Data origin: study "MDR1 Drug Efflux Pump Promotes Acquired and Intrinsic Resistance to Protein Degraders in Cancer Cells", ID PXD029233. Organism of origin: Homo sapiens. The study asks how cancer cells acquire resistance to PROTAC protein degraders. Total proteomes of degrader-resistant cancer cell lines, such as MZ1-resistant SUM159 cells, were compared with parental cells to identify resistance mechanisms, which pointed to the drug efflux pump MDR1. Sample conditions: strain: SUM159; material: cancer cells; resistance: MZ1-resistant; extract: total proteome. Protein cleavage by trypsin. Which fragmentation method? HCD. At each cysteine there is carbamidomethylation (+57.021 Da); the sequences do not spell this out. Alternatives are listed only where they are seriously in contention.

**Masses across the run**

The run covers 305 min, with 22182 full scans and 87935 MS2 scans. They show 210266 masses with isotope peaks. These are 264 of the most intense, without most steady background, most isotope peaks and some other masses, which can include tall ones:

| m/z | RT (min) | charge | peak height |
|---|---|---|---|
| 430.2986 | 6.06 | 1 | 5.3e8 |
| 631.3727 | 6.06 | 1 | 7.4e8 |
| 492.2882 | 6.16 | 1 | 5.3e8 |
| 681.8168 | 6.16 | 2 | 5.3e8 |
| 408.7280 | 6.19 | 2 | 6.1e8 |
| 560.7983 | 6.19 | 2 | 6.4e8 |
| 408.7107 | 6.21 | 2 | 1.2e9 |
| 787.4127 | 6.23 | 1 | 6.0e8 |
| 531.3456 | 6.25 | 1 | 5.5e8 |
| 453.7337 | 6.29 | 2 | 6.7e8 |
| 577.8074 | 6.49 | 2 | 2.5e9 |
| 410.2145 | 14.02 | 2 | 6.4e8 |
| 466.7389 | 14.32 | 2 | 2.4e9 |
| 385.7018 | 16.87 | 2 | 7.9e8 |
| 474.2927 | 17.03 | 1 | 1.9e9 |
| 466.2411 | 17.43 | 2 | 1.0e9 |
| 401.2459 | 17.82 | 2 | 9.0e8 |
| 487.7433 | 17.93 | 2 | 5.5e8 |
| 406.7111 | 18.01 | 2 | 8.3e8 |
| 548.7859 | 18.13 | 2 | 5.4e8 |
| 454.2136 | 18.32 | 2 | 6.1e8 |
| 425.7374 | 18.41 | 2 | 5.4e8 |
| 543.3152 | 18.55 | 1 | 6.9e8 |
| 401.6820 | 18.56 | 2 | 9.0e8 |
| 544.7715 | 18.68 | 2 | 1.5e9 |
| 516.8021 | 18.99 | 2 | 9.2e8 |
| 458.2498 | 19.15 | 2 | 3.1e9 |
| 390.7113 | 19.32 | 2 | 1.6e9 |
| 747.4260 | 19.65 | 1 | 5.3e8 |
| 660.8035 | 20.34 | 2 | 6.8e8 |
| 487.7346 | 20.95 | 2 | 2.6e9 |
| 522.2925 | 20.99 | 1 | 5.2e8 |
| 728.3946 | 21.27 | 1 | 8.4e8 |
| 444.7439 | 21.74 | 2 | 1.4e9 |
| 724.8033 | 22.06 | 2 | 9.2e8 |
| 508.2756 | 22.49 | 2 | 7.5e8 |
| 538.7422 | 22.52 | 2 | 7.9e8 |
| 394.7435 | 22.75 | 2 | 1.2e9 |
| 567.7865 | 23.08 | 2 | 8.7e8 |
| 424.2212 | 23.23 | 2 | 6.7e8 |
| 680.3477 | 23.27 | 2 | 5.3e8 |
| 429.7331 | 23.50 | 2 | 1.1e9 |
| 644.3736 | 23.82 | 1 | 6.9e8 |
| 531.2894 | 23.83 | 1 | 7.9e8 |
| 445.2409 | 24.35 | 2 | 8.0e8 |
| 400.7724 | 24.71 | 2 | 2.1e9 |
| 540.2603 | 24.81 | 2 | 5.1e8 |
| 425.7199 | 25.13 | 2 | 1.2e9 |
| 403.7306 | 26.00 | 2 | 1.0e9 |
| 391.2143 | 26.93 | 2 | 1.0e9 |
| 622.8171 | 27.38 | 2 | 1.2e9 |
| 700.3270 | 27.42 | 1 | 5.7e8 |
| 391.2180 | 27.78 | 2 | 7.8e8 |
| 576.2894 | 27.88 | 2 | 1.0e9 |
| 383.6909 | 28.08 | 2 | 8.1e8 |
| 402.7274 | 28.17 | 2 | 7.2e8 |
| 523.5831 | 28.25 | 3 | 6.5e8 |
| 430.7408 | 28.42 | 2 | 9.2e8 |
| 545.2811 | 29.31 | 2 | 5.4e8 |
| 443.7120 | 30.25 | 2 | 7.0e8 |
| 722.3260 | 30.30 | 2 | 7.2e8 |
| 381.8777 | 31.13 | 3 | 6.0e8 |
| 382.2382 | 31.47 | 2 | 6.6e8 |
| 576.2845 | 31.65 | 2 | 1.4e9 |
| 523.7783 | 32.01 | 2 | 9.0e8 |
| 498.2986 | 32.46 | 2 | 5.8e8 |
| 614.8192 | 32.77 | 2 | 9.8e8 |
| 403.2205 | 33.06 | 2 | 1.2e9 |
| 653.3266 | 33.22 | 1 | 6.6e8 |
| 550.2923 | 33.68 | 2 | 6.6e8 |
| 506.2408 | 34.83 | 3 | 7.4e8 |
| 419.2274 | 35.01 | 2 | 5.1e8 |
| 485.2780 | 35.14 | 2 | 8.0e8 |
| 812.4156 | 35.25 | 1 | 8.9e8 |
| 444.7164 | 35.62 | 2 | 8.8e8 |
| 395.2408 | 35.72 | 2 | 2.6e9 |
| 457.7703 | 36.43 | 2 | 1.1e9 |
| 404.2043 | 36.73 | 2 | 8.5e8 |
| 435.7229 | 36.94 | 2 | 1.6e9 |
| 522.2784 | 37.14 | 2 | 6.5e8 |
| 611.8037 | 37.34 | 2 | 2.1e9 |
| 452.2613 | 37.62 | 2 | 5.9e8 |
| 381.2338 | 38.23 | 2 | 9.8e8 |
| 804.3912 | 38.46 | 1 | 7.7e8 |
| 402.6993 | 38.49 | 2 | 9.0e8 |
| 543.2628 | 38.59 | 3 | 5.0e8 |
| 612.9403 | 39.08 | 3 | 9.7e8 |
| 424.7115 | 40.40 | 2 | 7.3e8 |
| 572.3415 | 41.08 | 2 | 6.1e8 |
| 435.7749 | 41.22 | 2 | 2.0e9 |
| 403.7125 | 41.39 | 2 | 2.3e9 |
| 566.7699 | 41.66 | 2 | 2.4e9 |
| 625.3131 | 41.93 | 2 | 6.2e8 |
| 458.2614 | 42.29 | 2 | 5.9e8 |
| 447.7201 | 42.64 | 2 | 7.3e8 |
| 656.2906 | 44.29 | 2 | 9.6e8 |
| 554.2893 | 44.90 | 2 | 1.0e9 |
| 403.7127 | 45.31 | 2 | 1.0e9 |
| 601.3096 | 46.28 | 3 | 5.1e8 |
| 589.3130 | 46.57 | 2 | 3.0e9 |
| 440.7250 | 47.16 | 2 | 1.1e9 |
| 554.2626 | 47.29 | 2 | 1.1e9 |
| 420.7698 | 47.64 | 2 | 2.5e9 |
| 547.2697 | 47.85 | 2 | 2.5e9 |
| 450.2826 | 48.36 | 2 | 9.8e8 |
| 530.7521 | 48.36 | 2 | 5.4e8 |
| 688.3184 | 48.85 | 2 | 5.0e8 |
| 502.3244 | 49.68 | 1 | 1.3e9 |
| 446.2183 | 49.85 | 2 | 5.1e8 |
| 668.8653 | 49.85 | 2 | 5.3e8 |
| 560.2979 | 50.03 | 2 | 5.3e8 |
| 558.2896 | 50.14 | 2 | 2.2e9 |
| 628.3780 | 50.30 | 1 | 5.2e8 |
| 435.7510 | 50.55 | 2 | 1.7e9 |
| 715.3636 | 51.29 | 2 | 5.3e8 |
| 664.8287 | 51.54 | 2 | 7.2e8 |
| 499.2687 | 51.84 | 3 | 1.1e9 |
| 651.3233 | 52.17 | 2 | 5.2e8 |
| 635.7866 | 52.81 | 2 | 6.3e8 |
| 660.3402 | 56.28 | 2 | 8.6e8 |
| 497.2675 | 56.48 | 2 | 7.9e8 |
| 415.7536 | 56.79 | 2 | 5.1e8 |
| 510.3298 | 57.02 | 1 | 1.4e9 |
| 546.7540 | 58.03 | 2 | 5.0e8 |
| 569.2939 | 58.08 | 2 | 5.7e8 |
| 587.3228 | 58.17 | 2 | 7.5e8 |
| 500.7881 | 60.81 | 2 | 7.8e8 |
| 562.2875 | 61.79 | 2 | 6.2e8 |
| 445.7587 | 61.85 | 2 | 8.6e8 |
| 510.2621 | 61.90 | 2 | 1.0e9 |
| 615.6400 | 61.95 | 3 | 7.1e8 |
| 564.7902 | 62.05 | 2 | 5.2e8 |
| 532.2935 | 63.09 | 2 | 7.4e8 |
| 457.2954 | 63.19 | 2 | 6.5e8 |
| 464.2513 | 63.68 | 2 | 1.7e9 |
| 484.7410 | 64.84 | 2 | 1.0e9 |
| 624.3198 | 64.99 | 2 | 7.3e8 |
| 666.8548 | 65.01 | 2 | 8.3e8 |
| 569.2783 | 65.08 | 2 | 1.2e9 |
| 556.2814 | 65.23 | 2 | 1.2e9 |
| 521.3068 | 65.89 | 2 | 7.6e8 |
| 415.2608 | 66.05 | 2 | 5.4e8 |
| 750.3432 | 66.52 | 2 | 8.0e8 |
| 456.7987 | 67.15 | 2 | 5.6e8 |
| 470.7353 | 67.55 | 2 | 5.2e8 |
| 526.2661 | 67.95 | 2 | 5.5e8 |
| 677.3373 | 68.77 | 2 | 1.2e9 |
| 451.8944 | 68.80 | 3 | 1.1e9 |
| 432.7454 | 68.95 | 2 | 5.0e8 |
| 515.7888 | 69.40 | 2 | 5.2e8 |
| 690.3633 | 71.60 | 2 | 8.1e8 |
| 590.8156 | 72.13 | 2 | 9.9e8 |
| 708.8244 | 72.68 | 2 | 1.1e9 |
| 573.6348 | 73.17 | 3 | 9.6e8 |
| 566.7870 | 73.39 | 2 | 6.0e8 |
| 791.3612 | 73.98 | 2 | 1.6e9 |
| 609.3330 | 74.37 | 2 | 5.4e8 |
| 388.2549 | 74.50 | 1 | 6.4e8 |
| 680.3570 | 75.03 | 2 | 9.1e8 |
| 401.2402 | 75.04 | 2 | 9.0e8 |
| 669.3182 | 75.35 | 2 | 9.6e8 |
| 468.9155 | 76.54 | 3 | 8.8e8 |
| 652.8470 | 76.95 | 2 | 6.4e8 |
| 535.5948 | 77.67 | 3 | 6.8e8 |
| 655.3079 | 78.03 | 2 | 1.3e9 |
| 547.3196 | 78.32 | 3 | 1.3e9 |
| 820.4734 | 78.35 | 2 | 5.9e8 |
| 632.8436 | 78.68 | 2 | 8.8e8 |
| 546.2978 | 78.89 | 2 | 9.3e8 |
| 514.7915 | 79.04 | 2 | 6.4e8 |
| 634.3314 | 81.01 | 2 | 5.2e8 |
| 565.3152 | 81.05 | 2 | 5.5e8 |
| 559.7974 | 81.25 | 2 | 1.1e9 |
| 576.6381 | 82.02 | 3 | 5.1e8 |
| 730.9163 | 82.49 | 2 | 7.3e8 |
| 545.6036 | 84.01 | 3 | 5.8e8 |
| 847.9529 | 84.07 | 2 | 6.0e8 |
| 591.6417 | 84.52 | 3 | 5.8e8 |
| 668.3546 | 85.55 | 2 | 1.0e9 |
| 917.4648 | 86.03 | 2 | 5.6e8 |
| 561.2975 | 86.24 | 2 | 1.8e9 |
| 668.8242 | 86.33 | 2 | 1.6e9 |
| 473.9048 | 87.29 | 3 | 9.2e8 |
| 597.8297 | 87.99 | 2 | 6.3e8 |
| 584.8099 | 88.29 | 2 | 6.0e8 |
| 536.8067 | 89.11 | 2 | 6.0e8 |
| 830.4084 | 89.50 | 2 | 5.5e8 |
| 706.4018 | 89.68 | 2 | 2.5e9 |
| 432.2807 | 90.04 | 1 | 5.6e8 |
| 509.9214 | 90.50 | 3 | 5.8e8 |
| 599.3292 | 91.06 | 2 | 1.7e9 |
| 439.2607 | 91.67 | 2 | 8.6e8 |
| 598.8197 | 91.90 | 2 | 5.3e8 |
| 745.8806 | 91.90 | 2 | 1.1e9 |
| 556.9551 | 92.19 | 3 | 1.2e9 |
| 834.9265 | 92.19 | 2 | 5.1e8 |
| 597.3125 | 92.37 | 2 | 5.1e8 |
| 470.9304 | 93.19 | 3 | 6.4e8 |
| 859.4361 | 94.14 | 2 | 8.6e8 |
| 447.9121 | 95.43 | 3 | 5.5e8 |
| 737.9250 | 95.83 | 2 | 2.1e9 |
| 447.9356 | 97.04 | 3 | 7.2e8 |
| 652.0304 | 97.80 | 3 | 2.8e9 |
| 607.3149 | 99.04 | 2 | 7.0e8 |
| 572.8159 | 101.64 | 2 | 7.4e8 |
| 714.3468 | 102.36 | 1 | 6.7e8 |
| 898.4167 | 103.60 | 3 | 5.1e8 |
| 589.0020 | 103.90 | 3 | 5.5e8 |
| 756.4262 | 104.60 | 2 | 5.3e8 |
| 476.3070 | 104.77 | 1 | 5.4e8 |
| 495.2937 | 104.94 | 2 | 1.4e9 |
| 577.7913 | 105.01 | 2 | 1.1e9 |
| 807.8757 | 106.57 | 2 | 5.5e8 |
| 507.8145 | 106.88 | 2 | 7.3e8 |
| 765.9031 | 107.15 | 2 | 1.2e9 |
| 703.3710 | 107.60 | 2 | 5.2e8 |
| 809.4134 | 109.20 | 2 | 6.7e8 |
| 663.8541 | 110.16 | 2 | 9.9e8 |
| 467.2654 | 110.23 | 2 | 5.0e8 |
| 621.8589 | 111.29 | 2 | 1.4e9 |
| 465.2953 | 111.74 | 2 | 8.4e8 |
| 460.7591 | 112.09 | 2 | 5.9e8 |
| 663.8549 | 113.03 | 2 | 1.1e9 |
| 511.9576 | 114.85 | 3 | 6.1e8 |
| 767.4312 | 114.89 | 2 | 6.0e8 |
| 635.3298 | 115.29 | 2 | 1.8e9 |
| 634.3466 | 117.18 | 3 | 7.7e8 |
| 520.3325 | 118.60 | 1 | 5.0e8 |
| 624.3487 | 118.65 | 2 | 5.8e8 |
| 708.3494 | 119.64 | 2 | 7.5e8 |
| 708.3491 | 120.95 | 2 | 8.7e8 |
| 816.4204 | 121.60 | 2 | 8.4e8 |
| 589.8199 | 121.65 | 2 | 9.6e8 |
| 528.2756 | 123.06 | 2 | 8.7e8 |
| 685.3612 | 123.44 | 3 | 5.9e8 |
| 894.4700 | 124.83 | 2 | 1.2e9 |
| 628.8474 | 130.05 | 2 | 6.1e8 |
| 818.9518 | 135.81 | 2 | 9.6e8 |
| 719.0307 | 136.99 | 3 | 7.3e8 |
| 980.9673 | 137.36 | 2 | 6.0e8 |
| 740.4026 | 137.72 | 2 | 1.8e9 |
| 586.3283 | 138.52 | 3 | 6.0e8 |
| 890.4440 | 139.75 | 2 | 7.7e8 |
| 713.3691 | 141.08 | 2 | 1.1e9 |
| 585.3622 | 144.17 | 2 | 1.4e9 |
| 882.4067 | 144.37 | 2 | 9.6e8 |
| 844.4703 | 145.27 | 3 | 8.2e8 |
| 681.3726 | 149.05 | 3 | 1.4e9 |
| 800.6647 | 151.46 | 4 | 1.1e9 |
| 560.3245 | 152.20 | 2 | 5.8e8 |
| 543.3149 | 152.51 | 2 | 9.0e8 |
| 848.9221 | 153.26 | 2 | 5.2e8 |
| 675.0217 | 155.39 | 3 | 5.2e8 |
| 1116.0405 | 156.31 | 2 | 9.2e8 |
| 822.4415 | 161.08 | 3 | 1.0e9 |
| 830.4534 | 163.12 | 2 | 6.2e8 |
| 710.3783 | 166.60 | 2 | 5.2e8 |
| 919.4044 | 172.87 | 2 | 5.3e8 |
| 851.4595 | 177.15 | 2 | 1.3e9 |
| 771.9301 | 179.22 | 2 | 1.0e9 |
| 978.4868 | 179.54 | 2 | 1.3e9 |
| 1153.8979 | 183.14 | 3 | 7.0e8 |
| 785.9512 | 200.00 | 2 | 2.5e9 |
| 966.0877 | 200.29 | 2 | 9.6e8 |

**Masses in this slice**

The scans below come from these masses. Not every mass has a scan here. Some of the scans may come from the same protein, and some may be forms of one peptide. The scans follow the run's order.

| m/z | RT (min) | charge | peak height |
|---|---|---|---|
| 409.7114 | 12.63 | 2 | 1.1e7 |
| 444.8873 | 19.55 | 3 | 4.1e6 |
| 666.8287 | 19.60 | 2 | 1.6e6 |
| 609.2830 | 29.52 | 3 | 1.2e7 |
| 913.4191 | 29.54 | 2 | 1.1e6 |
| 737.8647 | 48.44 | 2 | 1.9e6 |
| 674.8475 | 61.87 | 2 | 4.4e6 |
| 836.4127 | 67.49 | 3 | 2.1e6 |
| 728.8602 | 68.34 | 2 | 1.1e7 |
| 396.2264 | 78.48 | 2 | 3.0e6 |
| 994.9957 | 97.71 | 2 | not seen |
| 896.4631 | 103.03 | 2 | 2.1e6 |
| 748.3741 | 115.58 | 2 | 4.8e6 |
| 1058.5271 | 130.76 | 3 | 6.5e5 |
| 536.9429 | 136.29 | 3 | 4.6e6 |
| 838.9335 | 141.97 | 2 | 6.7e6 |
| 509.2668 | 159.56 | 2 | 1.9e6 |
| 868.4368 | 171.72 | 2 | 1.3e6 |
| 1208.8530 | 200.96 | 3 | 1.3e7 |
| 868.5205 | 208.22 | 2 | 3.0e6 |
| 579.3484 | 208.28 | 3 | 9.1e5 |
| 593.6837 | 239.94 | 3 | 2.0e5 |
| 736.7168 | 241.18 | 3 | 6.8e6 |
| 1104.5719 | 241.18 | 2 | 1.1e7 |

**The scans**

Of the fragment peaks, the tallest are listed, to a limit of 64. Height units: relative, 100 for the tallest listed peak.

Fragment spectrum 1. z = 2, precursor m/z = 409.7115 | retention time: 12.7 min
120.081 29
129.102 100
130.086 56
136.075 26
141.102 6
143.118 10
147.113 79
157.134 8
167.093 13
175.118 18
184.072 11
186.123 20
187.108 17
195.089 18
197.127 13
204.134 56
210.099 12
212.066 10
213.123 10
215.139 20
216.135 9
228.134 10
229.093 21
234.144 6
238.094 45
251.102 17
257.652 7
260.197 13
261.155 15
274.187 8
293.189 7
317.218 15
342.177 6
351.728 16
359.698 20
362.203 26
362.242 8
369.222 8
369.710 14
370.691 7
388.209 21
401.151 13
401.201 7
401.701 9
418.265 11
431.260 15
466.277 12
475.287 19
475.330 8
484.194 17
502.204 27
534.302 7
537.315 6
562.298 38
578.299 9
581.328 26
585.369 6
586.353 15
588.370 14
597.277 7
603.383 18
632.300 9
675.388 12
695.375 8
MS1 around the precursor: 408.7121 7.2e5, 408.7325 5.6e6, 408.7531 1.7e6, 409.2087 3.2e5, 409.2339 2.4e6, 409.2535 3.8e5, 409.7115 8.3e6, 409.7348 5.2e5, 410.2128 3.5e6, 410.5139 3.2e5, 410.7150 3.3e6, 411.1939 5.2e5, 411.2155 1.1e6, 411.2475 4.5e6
First choice: AVCGNGIK [40%]
Interpreted peaks: 147.113 is y(1), 260.197 is y(2), 317.218 is y(3), 431.260 is y(4), 216.135 is y(4)++, 502.204 is b(5), 129.102 is y(1)-H2O, 130.086 is y(1)-NH3, 484.194 is b(5)-H2O, 143.118 is a(2), 401.201 is p-NH3++, 229.093 is int(GNG), 342.177 is int(GNGI)

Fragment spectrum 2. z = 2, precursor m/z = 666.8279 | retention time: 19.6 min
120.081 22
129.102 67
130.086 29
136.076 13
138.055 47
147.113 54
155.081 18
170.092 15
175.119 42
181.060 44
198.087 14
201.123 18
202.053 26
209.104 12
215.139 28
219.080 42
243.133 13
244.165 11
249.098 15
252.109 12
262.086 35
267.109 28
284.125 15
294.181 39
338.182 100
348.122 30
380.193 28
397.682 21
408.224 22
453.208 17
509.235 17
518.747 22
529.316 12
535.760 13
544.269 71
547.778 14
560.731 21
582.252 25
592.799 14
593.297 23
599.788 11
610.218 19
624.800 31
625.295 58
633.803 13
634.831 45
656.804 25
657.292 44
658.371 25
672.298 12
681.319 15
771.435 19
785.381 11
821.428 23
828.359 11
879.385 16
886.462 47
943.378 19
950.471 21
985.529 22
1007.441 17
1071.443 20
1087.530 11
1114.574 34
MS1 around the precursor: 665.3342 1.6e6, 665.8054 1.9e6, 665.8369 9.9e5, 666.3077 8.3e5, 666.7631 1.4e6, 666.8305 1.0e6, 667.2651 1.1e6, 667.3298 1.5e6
First choice: AM[Oxidation]EVDIEERPK [99%]
Interpreted peaks: 147.113 is y(1), 244.165 is y(2), 771.435 is y(6), 886.462 is y(7), 985.529 is y(8), 1114.574 is y(9), 219.080 is b(2), 348.122 is b(3), 129.102 is y(1)-H2O, 130.086 is y(1)-NH3, 155.081 is b(2)-CH4SO, 284.125 is b(3)-CH4SO, 657.292 is b(6)-H2O, 634.831 is p-CH4SO++
Another precursor seems to contribute: LEHEYIHNFK/2 at m/z 665.33, with 243.133 is b(2), 294.181 is y(2), 380.193 is b(3), 408.224 is y(3), 509.235 is b(4), 658.371 is y(5), 672.298 is b(5), 785.381 is b(6), 821.428 is y(6), 950.471 is y(7), 1087.530 is y(8)

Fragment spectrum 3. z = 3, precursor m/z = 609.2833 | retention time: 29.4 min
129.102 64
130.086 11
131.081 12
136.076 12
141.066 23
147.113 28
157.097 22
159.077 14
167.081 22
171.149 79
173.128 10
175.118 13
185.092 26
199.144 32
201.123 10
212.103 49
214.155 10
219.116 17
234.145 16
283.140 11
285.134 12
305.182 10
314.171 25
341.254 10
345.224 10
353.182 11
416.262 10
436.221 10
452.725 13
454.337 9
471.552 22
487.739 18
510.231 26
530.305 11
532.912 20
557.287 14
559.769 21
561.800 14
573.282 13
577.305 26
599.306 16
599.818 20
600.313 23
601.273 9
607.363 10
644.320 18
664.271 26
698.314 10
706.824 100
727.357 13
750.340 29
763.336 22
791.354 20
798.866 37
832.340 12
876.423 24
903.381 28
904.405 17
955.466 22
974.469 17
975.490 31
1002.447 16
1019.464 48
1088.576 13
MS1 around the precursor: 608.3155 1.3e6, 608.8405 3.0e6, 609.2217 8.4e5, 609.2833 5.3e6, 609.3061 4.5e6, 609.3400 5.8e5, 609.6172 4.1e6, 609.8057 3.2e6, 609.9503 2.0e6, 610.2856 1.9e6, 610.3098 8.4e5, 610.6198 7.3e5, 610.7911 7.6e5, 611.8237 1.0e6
First choice: ASAPSPNAQVACDHCLK [99%]
Interpreted peaks: 147.113 is y(1), 557.287 is y(4), 832.340 is y(6), 903.381 is y(7), 1002.447 is y(8), 601.273 is y(10)++, 706.824 is y(12)++, 750.340 is y(13)++, 798.866 is y(14)++, 532.912 is y(14)+++, 159.077 is b(2), 129.102 is y(1)-H2O, 130.086 is y(1)-NH3, 698.314 is y(12)-NH3++, 141.066 is b(2)-H2O, 212.103 is b(3)-H2O, 131.081 is a(2), 283.140 is int(PNA), 353.182 is int(APSP)
Another precursor seems to contribute: VVDLM[Oxidation]AHMASK/2 at m/z 609.31, with 199.144 is b(2), 234.145 is y(2), 305.182 is y(3), 314.171 is b(3), 436.221 is y(4), 573.282 is y(5), 644.320 is y(6), 791.354 is y(7), 1019.464 is y(9)

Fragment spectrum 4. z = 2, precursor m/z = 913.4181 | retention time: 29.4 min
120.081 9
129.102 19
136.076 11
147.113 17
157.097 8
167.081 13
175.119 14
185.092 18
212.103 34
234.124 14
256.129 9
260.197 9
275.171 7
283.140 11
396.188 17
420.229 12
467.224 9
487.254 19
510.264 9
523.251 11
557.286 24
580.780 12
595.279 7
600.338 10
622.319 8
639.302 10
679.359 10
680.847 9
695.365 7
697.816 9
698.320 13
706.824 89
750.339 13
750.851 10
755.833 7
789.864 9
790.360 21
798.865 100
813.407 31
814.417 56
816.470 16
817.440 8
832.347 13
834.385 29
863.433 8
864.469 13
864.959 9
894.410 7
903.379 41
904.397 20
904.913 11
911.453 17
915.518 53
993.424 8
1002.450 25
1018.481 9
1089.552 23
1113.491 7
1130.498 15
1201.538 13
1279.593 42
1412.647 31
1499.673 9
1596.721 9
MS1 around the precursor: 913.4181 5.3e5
Same neutral mass as scan 3, in a different charge state and at about the same time. Shared peaks include that scan's y(1), y(4), y(6), y(7), y(8), y(12)++, y(13)++ and y(14)++.
First choice: ASAPSPNAQVACDHCLK [99%]
Interpreted peaks: 147.113 is y(1), 260.197 is y(2), 420.229 is y(3), 557.286 is y(4), 832.347 is y(6), 903.379 is y(7), 1002.450 is y(8), 1130.498 is y(9), 1201.538 is y(10), 1412.647 is y(12), 706.824 is y(12)++, 1499.673 is y(13), 750.339 is y(13)++, 1596.721 is y(14), 798.865 is y(14)++, 834.385 is y(15)++, 129.102 is y(1)-H2O, 1113.491 is y(9)-NH3, 697.816 is y(12)-H2O++, 789.864 is y(14)-H2O++, 790.360 is y(14)-NH3++, 212.103 is b(3)-H2O, 396.188 is b(5)-H2O, 904.913 is p-NH3++, 157.097 is int(PS-CO), 167.081 is int(PS-H2O), 185.092 is int(PS), 256.129 is int(SAP), 283.140 is int(PNA), 467.224 is int(PSPNA), 510.264 is int(PNAQV), 595.279 is int(PSPNAQ), 698.320 is y(12)-H2O++ 13C

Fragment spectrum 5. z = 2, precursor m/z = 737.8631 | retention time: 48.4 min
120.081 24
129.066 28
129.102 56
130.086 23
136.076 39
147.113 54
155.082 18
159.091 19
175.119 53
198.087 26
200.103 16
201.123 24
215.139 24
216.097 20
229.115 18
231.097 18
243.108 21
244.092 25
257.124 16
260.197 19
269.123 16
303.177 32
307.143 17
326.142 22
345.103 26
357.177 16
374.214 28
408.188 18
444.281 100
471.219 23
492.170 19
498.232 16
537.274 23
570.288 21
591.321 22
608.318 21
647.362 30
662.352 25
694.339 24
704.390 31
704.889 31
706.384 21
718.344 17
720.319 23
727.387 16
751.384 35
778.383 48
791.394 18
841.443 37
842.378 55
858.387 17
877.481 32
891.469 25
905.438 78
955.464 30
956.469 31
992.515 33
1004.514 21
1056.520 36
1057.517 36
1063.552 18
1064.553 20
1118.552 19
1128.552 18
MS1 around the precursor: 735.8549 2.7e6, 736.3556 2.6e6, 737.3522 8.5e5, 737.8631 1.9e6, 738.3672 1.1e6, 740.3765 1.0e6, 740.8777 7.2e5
First choice: LDQNVNEAM[Oxidation]PSLK [99%]
Interpreted peaks: 147.113 is y(1), 260.197 is y(2), 444.281 is y(4), 591.321 is y(5), 662.352 is y(6), 791.394 is y(7), 905.438 is y(8), 1004.514 is y(9), 1118.552 is y(10), 229.115 is b(2), 357.177 is b(3), 471.219 is b(4), 570.288 is b(5), 129.102 is y(1)-H2O, 130.086 is y(1)-NH3, 841.443 is y(8)-CH4SO, 201.123 is a(2)

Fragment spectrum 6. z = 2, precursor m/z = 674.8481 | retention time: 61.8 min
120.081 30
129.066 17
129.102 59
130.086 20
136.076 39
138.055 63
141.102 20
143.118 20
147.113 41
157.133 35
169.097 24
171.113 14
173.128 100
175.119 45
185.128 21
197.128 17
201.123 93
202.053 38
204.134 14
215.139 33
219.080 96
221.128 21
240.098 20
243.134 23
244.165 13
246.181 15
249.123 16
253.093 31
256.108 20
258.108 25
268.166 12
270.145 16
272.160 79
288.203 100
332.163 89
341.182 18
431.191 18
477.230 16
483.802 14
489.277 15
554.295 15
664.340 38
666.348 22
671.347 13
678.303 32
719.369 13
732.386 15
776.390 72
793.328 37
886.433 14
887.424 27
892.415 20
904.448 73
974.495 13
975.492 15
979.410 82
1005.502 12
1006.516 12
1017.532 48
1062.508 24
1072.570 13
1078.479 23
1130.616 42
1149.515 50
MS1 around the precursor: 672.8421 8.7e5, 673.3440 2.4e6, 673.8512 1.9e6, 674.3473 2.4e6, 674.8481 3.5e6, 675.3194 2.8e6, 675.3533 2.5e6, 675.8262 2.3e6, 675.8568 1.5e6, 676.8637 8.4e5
First choice: AM[Oxidation]LLQGTESLNR [99%]
Interpreted peaks: 175.119 is y(1), 489.277 is y(4), 719.369 is y(6), 776.390 is y(7), 904.448 is y(8), 1017.532 is y(9), 1130.616 is y(10), 219.080 is b(2), 332.163 is b(3), 886.433 is y(8)-H2O, 887.424 is y(8)-NH3, 268.166 is b(3)-CH4SO

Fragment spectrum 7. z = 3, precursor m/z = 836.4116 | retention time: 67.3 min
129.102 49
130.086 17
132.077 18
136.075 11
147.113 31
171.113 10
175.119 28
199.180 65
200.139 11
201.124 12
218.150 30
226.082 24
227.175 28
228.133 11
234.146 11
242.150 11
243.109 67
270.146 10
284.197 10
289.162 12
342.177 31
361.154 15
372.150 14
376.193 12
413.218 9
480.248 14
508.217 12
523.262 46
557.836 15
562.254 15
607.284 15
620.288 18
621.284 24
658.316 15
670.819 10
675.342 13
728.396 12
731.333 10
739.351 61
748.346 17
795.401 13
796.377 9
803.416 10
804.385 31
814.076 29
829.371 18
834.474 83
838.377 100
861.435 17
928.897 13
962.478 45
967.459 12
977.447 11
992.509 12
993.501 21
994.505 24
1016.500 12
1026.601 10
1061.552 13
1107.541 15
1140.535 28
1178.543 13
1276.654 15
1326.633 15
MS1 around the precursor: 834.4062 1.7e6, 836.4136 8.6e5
First choice: ILGENAKPNYGCQVTIQSEQEK at M+1 [75%] or ILGEN[Deamidated]AKPNYGCQVTIQSEQEK [5%]
Interpreted peaks (best match): 147.113 is y(1), 620.288 is y(5), 748.346 is y(6), 861.435 is y(7), 962.478 is y(8), 1061.552 is y(9), 1140.535 is y(20)++, 227.175 is b(2), 284.197 is b(3), 129.102 is y(1)-H2O, 130.086 is y(1)-NH3, 199.180 is a(2), 372.150 is int(GENA), 136.075 is Y immonium

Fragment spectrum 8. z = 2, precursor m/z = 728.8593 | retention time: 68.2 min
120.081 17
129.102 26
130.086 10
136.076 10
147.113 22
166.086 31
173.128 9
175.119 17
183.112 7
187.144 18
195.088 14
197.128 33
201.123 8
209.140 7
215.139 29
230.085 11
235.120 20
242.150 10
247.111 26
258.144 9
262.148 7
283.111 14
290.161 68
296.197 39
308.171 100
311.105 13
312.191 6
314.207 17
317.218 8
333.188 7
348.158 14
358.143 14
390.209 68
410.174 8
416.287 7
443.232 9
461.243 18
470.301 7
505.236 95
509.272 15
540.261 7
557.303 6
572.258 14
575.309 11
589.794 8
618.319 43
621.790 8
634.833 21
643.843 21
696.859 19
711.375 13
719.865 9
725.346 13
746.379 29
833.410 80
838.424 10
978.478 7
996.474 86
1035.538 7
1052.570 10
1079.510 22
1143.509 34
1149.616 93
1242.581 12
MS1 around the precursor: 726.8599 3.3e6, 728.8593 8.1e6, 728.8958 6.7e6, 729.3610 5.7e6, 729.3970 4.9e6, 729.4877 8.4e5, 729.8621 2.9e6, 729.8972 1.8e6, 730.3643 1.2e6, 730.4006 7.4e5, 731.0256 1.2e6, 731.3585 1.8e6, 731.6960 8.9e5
First choice: LTVM[Oxidation]YSQIN[Deamidated]GASR [99%]
Interpreted peaks: 175.119 is y(1), 262.148 is y(2), 333.188 is y(3), 390.209 is y(4), 505.236 is y(5), 618.319 is y(6), 746.379 is y(7), 833.410 is y(8), 996.474 is y(9), 1143.509 is y(10), 572.258 is y(10)++, 1242.581 is y(11), 621.790 is y(11)++, 215.139 is b(2), 314.207 is b(3), 461.243 is b(4), 1079.510 is y(10)-CH4SO, 540.261 is y(10)-CH4SO++, 589.794 is y(11)-CH4SO++, 197.128 is b(2)-H2O, 296.197 is b(3)-H2O, 443.232 is b(4)-H2O, 187.144 is a(2), 696.859 is p-CH4SO++, 173.128 is int(TV-CO), 183.112 is int(TV-H2O), 201.123 is int(TV), 242.150 is int(QI), 247.111 is int(VM[Oxidation]), 283.111 is int(M[Oxidation]Y-CO), 311.105 is int(M[Oxidation]Y), 348.158 is int(TVM[Oxidation]), 410.174 is int(VM[Oxidation]Y), 136.076 is Y immonium

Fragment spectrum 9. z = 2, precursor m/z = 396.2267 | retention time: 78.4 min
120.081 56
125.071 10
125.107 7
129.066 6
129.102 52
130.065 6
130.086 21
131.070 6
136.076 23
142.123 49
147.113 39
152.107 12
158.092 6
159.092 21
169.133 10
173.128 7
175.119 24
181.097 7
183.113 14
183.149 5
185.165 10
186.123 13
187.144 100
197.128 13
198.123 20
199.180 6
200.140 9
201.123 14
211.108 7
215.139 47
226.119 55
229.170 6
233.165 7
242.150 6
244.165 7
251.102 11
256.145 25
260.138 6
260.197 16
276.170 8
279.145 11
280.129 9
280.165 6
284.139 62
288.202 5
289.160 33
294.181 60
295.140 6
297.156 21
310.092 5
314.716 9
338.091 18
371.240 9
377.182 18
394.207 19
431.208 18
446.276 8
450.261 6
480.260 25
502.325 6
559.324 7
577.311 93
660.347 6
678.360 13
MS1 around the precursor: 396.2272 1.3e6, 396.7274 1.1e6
First choice: LTDTLTK [55%]
Interpreted peaks: 147.113 is y(1), 577.311 is y(5), 289.160 is y(5)++, 678.360 is y(6), 215.139 is b(2), 431.208 is b(4), 129.102 is y(1)-H2O, 130.086 is y(1)-NH3, 660.347 is y(6)-H2O, 197.128 is b(2)-H2O, 187.144 is a(2)

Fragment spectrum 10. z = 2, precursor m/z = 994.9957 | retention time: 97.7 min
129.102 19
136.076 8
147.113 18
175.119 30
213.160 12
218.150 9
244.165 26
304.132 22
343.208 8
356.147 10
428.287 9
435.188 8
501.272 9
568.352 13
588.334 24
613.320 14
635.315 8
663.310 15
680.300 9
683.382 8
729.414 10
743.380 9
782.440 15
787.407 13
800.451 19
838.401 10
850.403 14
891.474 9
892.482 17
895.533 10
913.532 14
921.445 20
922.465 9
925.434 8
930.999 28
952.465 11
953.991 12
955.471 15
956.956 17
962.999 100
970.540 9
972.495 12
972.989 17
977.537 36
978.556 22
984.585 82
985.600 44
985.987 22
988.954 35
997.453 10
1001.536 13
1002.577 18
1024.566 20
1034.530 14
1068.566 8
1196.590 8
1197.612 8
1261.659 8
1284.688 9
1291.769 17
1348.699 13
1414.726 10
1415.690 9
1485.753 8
First choice: GVM[Oxidation]ISHSNIIAGITGM[Oxidation]AER [99%]
Interpreted peaks: 175.119 is y(1), 680.300 is y(6), 850.403 is y(8), 921.445 is y(9), 1034.530 is y(10), 1261.659 is y(12), 1348.699 is y(13), 1485.753 is y(14), 743.380 is y(14)++, 304.132 is b(3), 955.471 is b(9), 1068.566 is b(10), 1196.590 is b(12), 1284.688 is y(13)-CH4SO, 891.474 is b(9)-CH4SO, 129.102 is a(2), 962.999 is p-CH4SO++, 985.987 is p-H2O++

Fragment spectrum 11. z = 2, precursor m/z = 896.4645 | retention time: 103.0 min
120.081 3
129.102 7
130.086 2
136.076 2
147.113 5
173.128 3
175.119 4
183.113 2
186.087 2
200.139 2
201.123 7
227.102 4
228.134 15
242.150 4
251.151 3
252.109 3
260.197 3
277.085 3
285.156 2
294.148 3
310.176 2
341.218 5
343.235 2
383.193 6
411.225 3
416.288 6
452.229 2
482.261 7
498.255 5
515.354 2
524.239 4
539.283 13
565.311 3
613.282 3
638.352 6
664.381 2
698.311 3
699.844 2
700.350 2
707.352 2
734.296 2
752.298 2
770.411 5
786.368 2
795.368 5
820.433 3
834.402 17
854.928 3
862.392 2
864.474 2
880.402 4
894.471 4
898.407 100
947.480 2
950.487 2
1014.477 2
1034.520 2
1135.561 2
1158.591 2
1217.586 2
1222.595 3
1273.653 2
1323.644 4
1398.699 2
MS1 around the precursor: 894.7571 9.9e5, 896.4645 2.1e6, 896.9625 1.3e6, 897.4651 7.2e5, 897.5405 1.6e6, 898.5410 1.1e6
First choice: LNLQTSTSIPNVTEM[Oxidation]K [99%]
Interpreted peaks: 147.113 is y(1), 294.148 is y(2), 524.239 is y(4), 834.402 is y(7), 947.480 is y(8), 1034.520 is y(9), 1135.561 is y(10), 1222.595 is y(11), 1323.644 is y(12), 228.134 is b(2), 341.218 is b(3), 129.102 is y(1)-H2O, 130.086 is y(1)-NH3, 200.139 is a(2)

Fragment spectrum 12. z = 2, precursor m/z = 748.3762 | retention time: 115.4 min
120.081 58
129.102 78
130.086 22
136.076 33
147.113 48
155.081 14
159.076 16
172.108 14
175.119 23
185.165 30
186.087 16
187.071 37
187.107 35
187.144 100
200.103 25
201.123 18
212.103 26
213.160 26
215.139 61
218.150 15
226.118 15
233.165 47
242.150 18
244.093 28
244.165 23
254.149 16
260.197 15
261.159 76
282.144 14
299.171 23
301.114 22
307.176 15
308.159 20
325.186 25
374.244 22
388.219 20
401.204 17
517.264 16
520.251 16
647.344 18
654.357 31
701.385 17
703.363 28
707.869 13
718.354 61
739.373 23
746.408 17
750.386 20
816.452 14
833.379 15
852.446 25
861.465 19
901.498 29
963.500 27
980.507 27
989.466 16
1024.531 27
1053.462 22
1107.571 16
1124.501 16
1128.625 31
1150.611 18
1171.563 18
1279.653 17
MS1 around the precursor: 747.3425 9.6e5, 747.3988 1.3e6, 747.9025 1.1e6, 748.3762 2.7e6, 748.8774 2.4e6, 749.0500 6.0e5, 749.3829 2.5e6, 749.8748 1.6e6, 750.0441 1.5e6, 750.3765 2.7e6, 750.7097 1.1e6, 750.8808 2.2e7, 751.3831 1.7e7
First choice: NPLM[Oxidation]YLTGVQTDK [99%]
Interpreted peaks: 147.113 is y(1), 861.465 is y(8), 1024.531 is y(9), 1171.563 is y(10), 212.103 is b(2), 325.186 is b(3), 129.102 is y(1)-H2O, 130.086 is y(1)-NH3, 1107.571 is y(10)-CH4SO, 307.176 is b(3)-H2O, 308.159 is b(3)-NH3, 739.373 is p-H2O++, 136.076 is Y immonium

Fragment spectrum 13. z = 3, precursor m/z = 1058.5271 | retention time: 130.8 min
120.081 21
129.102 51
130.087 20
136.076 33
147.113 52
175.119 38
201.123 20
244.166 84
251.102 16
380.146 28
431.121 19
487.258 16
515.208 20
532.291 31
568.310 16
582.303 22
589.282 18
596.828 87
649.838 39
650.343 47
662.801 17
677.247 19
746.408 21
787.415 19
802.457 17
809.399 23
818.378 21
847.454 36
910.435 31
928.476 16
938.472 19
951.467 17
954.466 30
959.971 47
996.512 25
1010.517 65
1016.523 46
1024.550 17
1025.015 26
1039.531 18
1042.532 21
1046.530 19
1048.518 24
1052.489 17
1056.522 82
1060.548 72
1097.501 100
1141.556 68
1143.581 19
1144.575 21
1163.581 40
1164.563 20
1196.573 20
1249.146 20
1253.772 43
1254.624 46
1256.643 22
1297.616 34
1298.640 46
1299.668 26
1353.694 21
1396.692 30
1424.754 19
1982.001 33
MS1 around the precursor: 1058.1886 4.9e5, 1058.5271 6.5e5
First choice: ASM[Oxidation]ENQPHSKPLPSDIAVIMYTSGSTGLPK at M+1 [90%]
Interpreted peaks: 147.113 is y(1), 244.166 is y(2), 746.408 is y(8), 847.454 is y(9), 1010.517 is y(10), 1141.556 is y(11), 1254.624 is y(12), 1353.694 is y(13), 1424.754 is y(14), 677.247 is b(6), 818.378 is b(15)++, 910.435 is b(17)++, 959.971 is b(18)++, 1016.523 is b(19)++, 1163.581 is b(21)++, 129.102 is y(1)-H2O, 130.087 is y(1)-NH3, 951.467 is b(18)-NH3++, 136.076 is Y immonium

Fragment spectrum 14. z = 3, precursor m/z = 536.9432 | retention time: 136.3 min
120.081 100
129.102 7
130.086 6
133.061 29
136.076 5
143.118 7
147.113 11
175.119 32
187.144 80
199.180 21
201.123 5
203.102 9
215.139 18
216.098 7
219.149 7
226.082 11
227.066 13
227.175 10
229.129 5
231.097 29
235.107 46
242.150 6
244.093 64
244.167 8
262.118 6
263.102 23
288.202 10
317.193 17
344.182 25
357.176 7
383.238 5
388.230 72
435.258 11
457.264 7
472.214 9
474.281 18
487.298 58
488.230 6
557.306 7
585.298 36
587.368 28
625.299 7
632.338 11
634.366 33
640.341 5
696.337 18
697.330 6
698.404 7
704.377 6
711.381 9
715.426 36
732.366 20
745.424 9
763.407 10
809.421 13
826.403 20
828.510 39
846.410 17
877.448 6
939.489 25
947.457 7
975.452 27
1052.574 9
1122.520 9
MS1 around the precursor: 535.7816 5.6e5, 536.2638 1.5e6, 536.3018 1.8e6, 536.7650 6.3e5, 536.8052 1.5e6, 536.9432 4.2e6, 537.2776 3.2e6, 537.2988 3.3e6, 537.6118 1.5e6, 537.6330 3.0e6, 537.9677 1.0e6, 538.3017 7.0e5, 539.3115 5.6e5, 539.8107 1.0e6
First choice: DREALFNEFVAAAR [99%]
Interpreted peaks: 175.119 is y(1), 317.193 is y(3), 388.230 is y(4), 487.298 is y(5), 634.366 is y(6), 763.407 is y(7), 877.448 is y(8), 472.214 is b(4), 585.298 is b(5), 732.366 is b(6), 846.410 is b(7), 975.452 is b(8), 488.230 is b(8)++, 1122.520 is b(9), 229.129 is y(2)-NH3, 557.306 is a(5), 704.377 is a(6), 947.457 is a(8), 242.150 is int(VAA), 120.081 is F immonium
Another precursor seems to contribute: DQLQLWIR/2 at m/z 536.30, with 244.093 is b(2), 288.202 is y(2), 357.176 is b(3), 474.281 is y(3), 587.368 is y(4), 715.426 is y(5), 828.510 is y(6)

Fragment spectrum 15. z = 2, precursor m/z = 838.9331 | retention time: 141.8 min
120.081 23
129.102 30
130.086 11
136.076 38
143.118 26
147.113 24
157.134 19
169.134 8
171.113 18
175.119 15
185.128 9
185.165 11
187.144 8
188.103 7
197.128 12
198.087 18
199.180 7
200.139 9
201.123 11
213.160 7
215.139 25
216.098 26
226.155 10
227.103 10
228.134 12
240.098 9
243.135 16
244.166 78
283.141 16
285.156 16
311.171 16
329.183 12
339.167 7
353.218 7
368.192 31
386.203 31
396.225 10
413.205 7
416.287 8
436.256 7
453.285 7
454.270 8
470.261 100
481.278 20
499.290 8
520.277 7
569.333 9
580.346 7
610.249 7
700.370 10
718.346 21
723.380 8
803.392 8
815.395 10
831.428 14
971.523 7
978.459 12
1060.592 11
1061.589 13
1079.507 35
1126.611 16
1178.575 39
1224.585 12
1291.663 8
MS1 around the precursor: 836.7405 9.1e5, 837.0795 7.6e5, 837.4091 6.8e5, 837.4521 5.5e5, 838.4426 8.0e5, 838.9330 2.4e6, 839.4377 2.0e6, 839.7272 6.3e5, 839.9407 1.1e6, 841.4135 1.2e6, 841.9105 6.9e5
First choice: GINTLVTYDMVPEPK [99%]
Interpreted peaks: 147.113 is y(1), 244.166 is y(2), 470.261 is y(4), 569.333 is y(5), 700.370 is y(6), 815.395 is y(7), 978.459 is y(8), 1079.507 is y(9), 1178.575 is y(10), 1291.663 is y(11), 171.113 is b(2), 285.156 is b(3), 386.203 is b(4), 499.290 is b(5), 129.102 is y(1)-H2O, 130.086 is y(1)-NH3, 226.155 is y(2)-H2O, 368.192 is b(4)-H2O, 481.278 is b(5)-H2O, 580.346 is b(6)-H2O, 143.118 is a(2), 169.134 is int(VP-CO), 185.165 is int(LV-CO), 187.144 is int(TL-CO), 188.103 is int(NT-CO), 197.128 is int(VP), 198.087 is int(NT-H2O), 200.139 is int(IN-CO), 201.123 is int(VT), 213.160 is int(LV), 215.139 is int(TL), 216.098 is int(NT), 227.103 is int(PE), 228.134 is int(IN), 311.171 is int(INT-H2O), 329.183 is int(INT), 136.076 is Y immonium

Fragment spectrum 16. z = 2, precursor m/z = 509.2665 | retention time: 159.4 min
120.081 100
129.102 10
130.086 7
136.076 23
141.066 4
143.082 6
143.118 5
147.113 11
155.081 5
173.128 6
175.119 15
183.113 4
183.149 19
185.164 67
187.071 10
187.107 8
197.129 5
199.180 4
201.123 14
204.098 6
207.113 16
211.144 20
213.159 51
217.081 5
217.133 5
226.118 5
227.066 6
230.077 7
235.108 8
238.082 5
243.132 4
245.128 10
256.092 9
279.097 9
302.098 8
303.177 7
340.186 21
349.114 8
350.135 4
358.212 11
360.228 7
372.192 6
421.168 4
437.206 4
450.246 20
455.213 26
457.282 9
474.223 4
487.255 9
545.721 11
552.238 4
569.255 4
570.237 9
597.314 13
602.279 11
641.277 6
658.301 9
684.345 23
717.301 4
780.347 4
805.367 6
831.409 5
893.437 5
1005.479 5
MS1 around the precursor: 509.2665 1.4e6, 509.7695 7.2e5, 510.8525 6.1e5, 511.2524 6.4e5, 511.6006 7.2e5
First choice: LVFPLEDNA [99%]
Interpreted peaks: 204.098 is y(2), 658.301 is y(6), 805.367 is y(7), 213.159 is b(2), 360.228 is b(3), 457.282 is b(4), 187.071 is y(2)-NH3, 302.098 is y(3)-NH3, 641.277 is y(6)-NH3, 185.164 is a(2), 340.186 is int(PLE), 358.212 is int(FPL), 455.213 is int(PLED), 487.255 is int(FPLE), 569.255 is int(PLEDN), 120.081 is F immonium

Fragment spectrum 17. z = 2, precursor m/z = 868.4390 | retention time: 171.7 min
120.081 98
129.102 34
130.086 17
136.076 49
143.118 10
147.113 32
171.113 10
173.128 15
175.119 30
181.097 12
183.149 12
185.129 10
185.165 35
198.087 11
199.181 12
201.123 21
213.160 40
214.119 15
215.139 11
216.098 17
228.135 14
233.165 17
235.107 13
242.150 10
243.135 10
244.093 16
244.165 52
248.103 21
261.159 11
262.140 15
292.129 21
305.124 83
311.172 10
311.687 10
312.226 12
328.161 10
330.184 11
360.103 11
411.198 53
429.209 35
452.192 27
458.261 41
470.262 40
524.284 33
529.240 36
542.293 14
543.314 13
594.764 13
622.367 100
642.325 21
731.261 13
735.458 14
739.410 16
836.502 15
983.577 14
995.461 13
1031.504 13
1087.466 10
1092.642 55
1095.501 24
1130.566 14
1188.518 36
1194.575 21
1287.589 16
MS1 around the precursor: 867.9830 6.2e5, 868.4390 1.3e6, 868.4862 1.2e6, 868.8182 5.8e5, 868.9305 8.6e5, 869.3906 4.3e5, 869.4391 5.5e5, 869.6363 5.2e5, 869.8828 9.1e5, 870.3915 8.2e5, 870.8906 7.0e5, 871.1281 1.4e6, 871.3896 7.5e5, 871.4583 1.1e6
Against scan 15, this peptide measures about 59.01 Da heavier. Recurring here: that scan's y(1), y(2) and y(4).
First choice: [Carbamyl]-GINTLVTYDM[Oxidation]VPEPK [85%]
Interpreted peaks: 147.113 is y(1), 244.165 is y(2), 470.262 is y(4), 1095.501 is y(9), 1194.575 is y(10), 214.119 is b(2), 328.161 is b(3), 429.209 is b(4), 542.293 is b(5), 129.102 is y(1)-H2O, 130.086 is y(1)-NH3, 1031.504 is y(9)-CH4SO, 1130.566 is y(10)-CH4SO, 411.198 is b(4)-H2O, 524.284 is b(5)-H2O, 136.076 is Y immonium

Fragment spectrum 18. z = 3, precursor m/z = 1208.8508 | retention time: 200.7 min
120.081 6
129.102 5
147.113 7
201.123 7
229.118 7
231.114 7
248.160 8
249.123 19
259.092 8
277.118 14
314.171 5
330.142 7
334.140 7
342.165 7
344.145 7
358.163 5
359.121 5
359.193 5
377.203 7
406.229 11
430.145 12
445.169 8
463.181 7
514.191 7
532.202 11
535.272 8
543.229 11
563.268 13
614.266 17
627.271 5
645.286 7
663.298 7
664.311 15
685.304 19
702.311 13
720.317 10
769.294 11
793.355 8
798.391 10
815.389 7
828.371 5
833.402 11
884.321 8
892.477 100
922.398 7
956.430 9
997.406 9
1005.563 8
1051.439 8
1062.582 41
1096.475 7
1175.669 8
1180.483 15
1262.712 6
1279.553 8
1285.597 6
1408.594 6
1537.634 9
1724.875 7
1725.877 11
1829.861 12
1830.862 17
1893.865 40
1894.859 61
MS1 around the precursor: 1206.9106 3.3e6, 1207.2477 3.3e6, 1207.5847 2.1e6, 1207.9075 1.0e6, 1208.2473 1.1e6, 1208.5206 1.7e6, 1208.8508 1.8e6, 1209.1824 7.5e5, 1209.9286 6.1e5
First choice: no reliable match

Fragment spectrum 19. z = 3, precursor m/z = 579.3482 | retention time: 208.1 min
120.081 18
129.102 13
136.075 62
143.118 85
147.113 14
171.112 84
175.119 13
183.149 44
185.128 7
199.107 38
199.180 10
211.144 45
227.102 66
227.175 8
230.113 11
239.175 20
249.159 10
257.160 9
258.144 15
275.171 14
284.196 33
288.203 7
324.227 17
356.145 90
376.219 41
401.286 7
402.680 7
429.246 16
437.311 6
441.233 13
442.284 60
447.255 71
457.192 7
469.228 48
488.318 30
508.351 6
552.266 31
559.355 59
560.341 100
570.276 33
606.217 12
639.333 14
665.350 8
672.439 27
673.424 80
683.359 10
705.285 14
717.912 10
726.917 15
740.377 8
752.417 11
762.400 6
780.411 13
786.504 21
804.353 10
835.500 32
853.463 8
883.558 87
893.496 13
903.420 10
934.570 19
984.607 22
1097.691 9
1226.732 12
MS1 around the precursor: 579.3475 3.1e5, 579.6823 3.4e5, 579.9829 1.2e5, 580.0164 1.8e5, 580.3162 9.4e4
First choice: GLLPEELTPLILATQK [99%]
Interpreted peaks: 147.113 is y(1), 275.171 is y(2), 376.219 is y(3), 447.255 is y(4), 560.341 is y(5), 673.424 is y(6), 786.504 is y(7), 883.558 is y(8), 442.284 is y(8)++, 984.607 is y(9), 1097.691 is y(10), 1226.732 is y(11), 726.917 is y(13)++, 171.112 is b(2), 284.196 is b(3), 639.333 is b(6), 752.417 is b(7), 853.463 is b(8), 129.102 is y(1)-H2O, 257.160 is y(2)-H2O, 258.144 is y(2)-NH3, 429.246 is y(4)-H2O, 717.912 is y(13)-H2O++, 143.118 is a(2), 183.149 is int(LP-CO), 185.128 is int(LA), 199.107 is int(TP), 199.180 is int(LL-CO), 211.144 is int(LP), 227.102 is int(PE), 227.175 is int(LL), 230.113 is int(TQ), 324.227 is int(LLP), 356.145 is int(PEE), 437.311 is int(PLIL), 441.233 is int(ELTP), 469.228 is int(LPEE), 508.351 is int(PLILA), 570.276 is int(PEELT)

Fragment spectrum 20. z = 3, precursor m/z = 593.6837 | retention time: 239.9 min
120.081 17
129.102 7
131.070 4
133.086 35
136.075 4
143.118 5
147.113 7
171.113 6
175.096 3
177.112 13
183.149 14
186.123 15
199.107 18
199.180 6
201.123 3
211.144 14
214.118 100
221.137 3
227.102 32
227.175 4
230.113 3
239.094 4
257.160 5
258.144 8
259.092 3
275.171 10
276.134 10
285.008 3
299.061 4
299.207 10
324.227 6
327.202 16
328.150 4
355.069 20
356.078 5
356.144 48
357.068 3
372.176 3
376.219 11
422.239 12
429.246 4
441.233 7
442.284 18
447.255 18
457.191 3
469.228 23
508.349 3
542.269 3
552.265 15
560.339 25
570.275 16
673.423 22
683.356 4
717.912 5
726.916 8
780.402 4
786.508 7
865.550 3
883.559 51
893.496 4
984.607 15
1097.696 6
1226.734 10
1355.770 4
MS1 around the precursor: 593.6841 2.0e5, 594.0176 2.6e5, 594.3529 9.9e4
Compared with scan 19, this peptide measures about 43.01 Da heavier. Shared peaks include scan 19's y(6), y(7), y(8), y(8)++, y(9), y(10), y(11) and y(13)++. Moved by the same mass: that scan's b(2) to 214.118, b(3) to 327.202.
First choice: [Carbamyl]-GLLPEELTPLILATQK [85%]
Interpreted peaks: 147.113 is y(1), 275.171 is y(2), 376.219 is y(3), 447.255 is y(4), 560.339 is y(5), 673.423 is y(6), 786.508 is y(7), 883.559 is y(8), 442.284 is y(8)++, 984.607 is y(9), 1097.696 is y(10), 1226.734 is y(11), 1355.770 is y(12), 726.916 is y(13)++, 214.118 is b(2), 327.202 is b(3), 129.102 is y(1)-H2O, 257.160 is y(2)-H2O, 258.144 is y(2)-NH3, 429.246 is y(4)-H2O, 865.550 is y(8)-H2O, 717.912 is y(13)-H2O++, 186.123 is a(2), 299.207 is a(3), 171.113 is int(TP-CO), 183.149 is int(LP-CO), 199.107 is int(TP), 199.180 is int(LL-CO), 211.144 is int(LP), 227.102 is int(PE), 227.175 is int(LL), 230.113 is int(TQ), 259.092 is int(EE), 324.227 is int(LLP), 356.144 is int(PEE), 372.176 is int(EEL), 441.233 is int(ELTP), 469.228 is int(LPEE), 508.349 is int(PLILA), 570.275 is int(PEELT)

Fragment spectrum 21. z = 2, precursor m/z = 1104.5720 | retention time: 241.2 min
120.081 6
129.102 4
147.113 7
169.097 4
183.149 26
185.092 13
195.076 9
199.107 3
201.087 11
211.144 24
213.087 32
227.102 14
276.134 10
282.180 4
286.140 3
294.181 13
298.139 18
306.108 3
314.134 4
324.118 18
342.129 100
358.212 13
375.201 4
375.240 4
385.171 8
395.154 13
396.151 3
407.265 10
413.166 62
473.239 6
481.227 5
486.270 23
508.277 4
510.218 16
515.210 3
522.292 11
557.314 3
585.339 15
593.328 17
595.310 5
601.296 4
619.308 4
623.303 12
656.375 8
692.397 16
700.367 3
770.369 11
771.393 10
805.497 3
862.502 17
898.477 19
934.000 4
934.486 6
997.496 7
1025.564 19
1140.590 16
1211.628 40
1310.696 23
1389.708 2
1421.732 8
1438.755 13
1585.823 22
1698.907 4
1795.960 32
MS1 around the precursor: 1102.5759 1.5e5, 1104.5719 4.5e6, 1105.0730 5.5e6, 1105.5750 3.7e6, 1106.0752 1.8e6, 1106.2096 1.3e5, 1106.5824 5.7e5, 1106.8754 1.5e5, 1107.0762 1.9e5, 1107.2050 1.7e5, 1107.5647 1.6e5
First choice: DPEAPIFQVADYGIVADLFK [99%]
Interpreted peaks: 147.113 is y(1), 294.181 is y(2), 407.265 is y(3), 522.292 is y(4), 593.328 is y(5), 692.397 is y(6), 862.502 is y(8), 1025.564 is y(9), 1140.590 is y(10), 1211.628 is y(11), 1310.696 is y(12), 1438.755 is y(13), 1585.823 is y(14), 1698.907 is y(15), 1795.960 is y(16), 898.477 is y(16)++, 934.000 is y(17)++, 213.087 is b(2), 342.129 is b(3), 413.166 is b(4), 510.218 is b(5), 623.303 is b(6), 770.369 is b(7), 997.496 is b(9), 129.102 is y(1)-H2O, 1421.732 is y(13)-NH3, 195.076 is b(2)-H2O, 324.118 is b(3)-H2O, 395.154 is b(4)-H2O, 185.092 is a(2), 314.134 is a(3), 385.171 is a(4), 595.310 is a(6), 169.097 is int(AP), 183.149 is int(PI-CO), 199.107 is int(PE-CO), 201.087 is int(EA), 211.144 is int(PI), 227.102 is int(PE), 276.134 is int(FQ), 282.180 is int(API), 286.140 is int(VAD), 298.139 is int(PEA), 358.212 is int(PIF), 375.201 is int(FQV), 486.270 is int(PIFQ), 508.277 is int(PEAPI), 585.339 is int(PIFQV), 656.375 is int(PIFQVA), 120.081 is F immonium

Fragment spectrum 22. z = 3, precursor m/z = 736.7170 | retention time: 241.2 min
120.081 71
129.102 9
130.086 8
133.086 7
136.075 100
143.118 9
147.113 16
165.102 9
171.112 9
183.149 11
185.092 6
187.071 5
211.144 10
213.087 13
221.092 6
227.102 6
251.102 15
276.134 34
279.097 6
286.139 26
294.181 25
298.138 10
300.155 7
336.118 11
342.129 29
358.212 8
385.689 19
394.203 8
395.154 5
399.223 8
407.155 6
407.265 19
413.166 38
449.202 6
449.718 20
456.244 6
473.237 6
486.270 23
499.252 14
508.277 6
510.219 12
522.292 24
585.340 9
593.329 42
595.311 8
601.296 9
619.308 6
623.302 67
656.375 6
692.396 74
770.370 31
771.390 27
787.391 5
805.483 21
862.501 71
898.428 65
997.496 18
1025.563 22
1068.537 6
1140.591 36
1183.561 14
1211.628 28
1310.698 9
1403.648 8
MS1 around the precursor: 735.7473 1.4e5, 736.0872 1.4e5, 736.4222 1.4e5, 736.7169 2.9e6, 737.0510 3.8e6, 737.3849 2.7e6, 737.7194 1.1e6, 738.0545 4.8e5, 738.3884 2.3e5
The same neutral mass as scan 21, at another charge and at about the same time. The peaks in common include that scan's y(4), y(5), y(6), y(8), y(9), y(10), y(11) and y(12).
First choice: DPEAPIFQVADYGIVADLFK [95%]
Interpreted peaks: 147.113 is y(1), 294.181 is y(2), 407.265 is y(3), 522.292 is y(4), 593.329 is y(5), 692.396 is y(6), 805.483 is y(7), 862.501 is y(8), 1025.563 is y(9), 1140.591 is y(10), 1211.628 is y(11), 1310.698 is y(12), 213.087 is b(2), 342.129 is b(3), 413.166 is b(4), 510.219 is b(5), 623.302 is b(6), 770.370 is b(7), 898.428 is b(8), 997.496 is b(9), 1068.537 is b(10), 1183.561 is b(11), 1403.648 is b(13), 129.102 is y(1)-H2O, 130.086 is y(1)-NH3, 395.154 is b(4)-H2O, 185.092 is a(2), 595.311 is a(6), 143.118 is int(VA-CO), 171.112 is int(VA), 183.149 is int(PI-CO), 187.071 is int(AD), 211.144 is int(PI), 221.092 is int(YG), 227.102 is int(PE), 251.102 is int(DY-CO), 276.134 is int(FQ), 279.097 is int(DY), 286.139 is int(VAD), 298.138 is int(PEA), 300.155 is int(ADL), 336.118 is int(DYG), 358.212 is int(PIF), 399.223 is int(IVAD), 407.155 is int(ADYG), 449.202 is int(VADY), 486.270 is int(PIFQ), 508.277 is int(PEAPI), 585.340 is int(PIFQV), 656.375 is int(PIFQVA), 120.081 is F immonium, 136.075 is Y immonium

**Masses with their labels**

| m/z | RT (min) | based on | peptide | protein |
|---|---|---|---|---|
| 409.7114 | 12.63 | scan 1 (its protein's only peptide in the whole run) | AVCGNGIK (only a guess) | THSD7A, if the peptide is right (rests on one peptide) |
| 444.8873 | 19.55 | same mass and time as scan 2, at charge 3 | AM[Oxidation]EVDIEERPK | NOP16 |
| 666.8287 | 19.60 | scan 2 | AM[Oxidation]EVDIEERPK | NOP16 |
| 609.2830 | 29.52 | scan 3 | ASAPSPNAQVACDHCLK | TRIM25 |
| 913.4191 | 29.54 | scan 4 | ASAPSPNAQVACDHCLK | TRIM25 |
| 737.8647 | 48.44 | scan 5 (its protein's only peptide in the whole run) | LDQNVNEAM[Oxidation]PSLK | KCT2 (or a close relative) (rests on one peptide) |
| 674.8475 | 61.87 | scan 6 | AM[Oxidation]LLQGTESLNR | VTI1B |
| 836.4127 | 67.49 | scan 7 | ILGENAKPNYGCQVTIQSEQEK at M+1 (modification uncertain) | ASCC3 |
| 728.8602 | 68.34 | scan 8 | LTVM[Oxidation]YSQIN[Deamidated]GASR | TRIM25 |
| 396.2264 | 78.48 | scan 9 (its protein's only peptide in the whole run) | LTDTLTK (uncertain) | CLXN, if the peptide is right (rests on one peptide) |
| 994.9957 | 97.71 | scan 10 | GVM[Oxidation]ISHSNIIAGITGM[Oxidation]AER | ACSL3 |
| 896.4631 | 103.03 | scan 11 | LNLQTSTSIPNVTEM[Oxidation]K | ITGA2 |
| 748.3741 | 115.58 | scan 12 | NPLM[Oxidation]YLTGVQTDK | ITGA2 |
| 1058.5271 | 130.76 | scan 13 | ASM[Oxidation]ENQPHSKPLPSDIAVIMYTSGSTGLPK at M+1 | ACSL3 |
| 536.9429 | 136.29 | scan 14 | DREALFNEFVAAAR | TCERG1 |
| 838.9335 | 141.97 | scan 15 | GINTLVTYDMVPEPK | COX5A |
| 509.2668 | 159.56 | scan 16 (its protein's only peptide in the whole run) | LVFPLEDNA | SLC9A7 (rests on one peptide) |
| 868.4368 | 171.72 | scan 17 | [Carbamyl]-GINTLVTYDM[Oxidation]VPEPK | COX5A |
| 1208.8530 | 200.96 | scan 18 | unknown | - |
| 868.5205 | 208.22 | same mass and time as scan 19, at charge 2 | GLLPEELTPLILATQK | ETFA |
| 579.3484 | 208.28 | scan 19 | GLLPEELTPLILATQK | ETFA |
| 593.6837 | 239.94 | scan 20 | [Carbamyl]-GLLPEELTPLILATQK | ETFA |
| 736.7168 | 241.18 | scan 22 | DPEAPIFQVADYGIVADLFK | ETFA |
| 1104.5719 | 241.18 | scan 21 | DPEAPIFQVADYGIVADLFK | ETFA |

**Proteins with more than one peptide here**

- Scans 3, 4 and 8: 2 peptides of E3 ubiquitin/ISG15 ligase TRIM25 (TRIM25, Q14258). These scans cover residues 96-112 and 206-218 of its 630 residues.
- Scans 10 and 13: 2 peptides of Fatty acid CoA ligase Acsl3 (ACSL3, O95573). These scans cover residues 266-314 of its 720 residues.
- Scans 11 and 12: 2 peptides of Integrin alpha-2 (ITGA2, P17301). These scans cover residues 95-110 and 1001-1013 of its 1181 residues.
- Scans 19, 20, 21 and 22: 2 peptides of Electron transfer flavoprotein subunit alpha, mitochondrial (ETFA, P13804). These scans cover residues 86-101 and 302-321 of its 333 residues.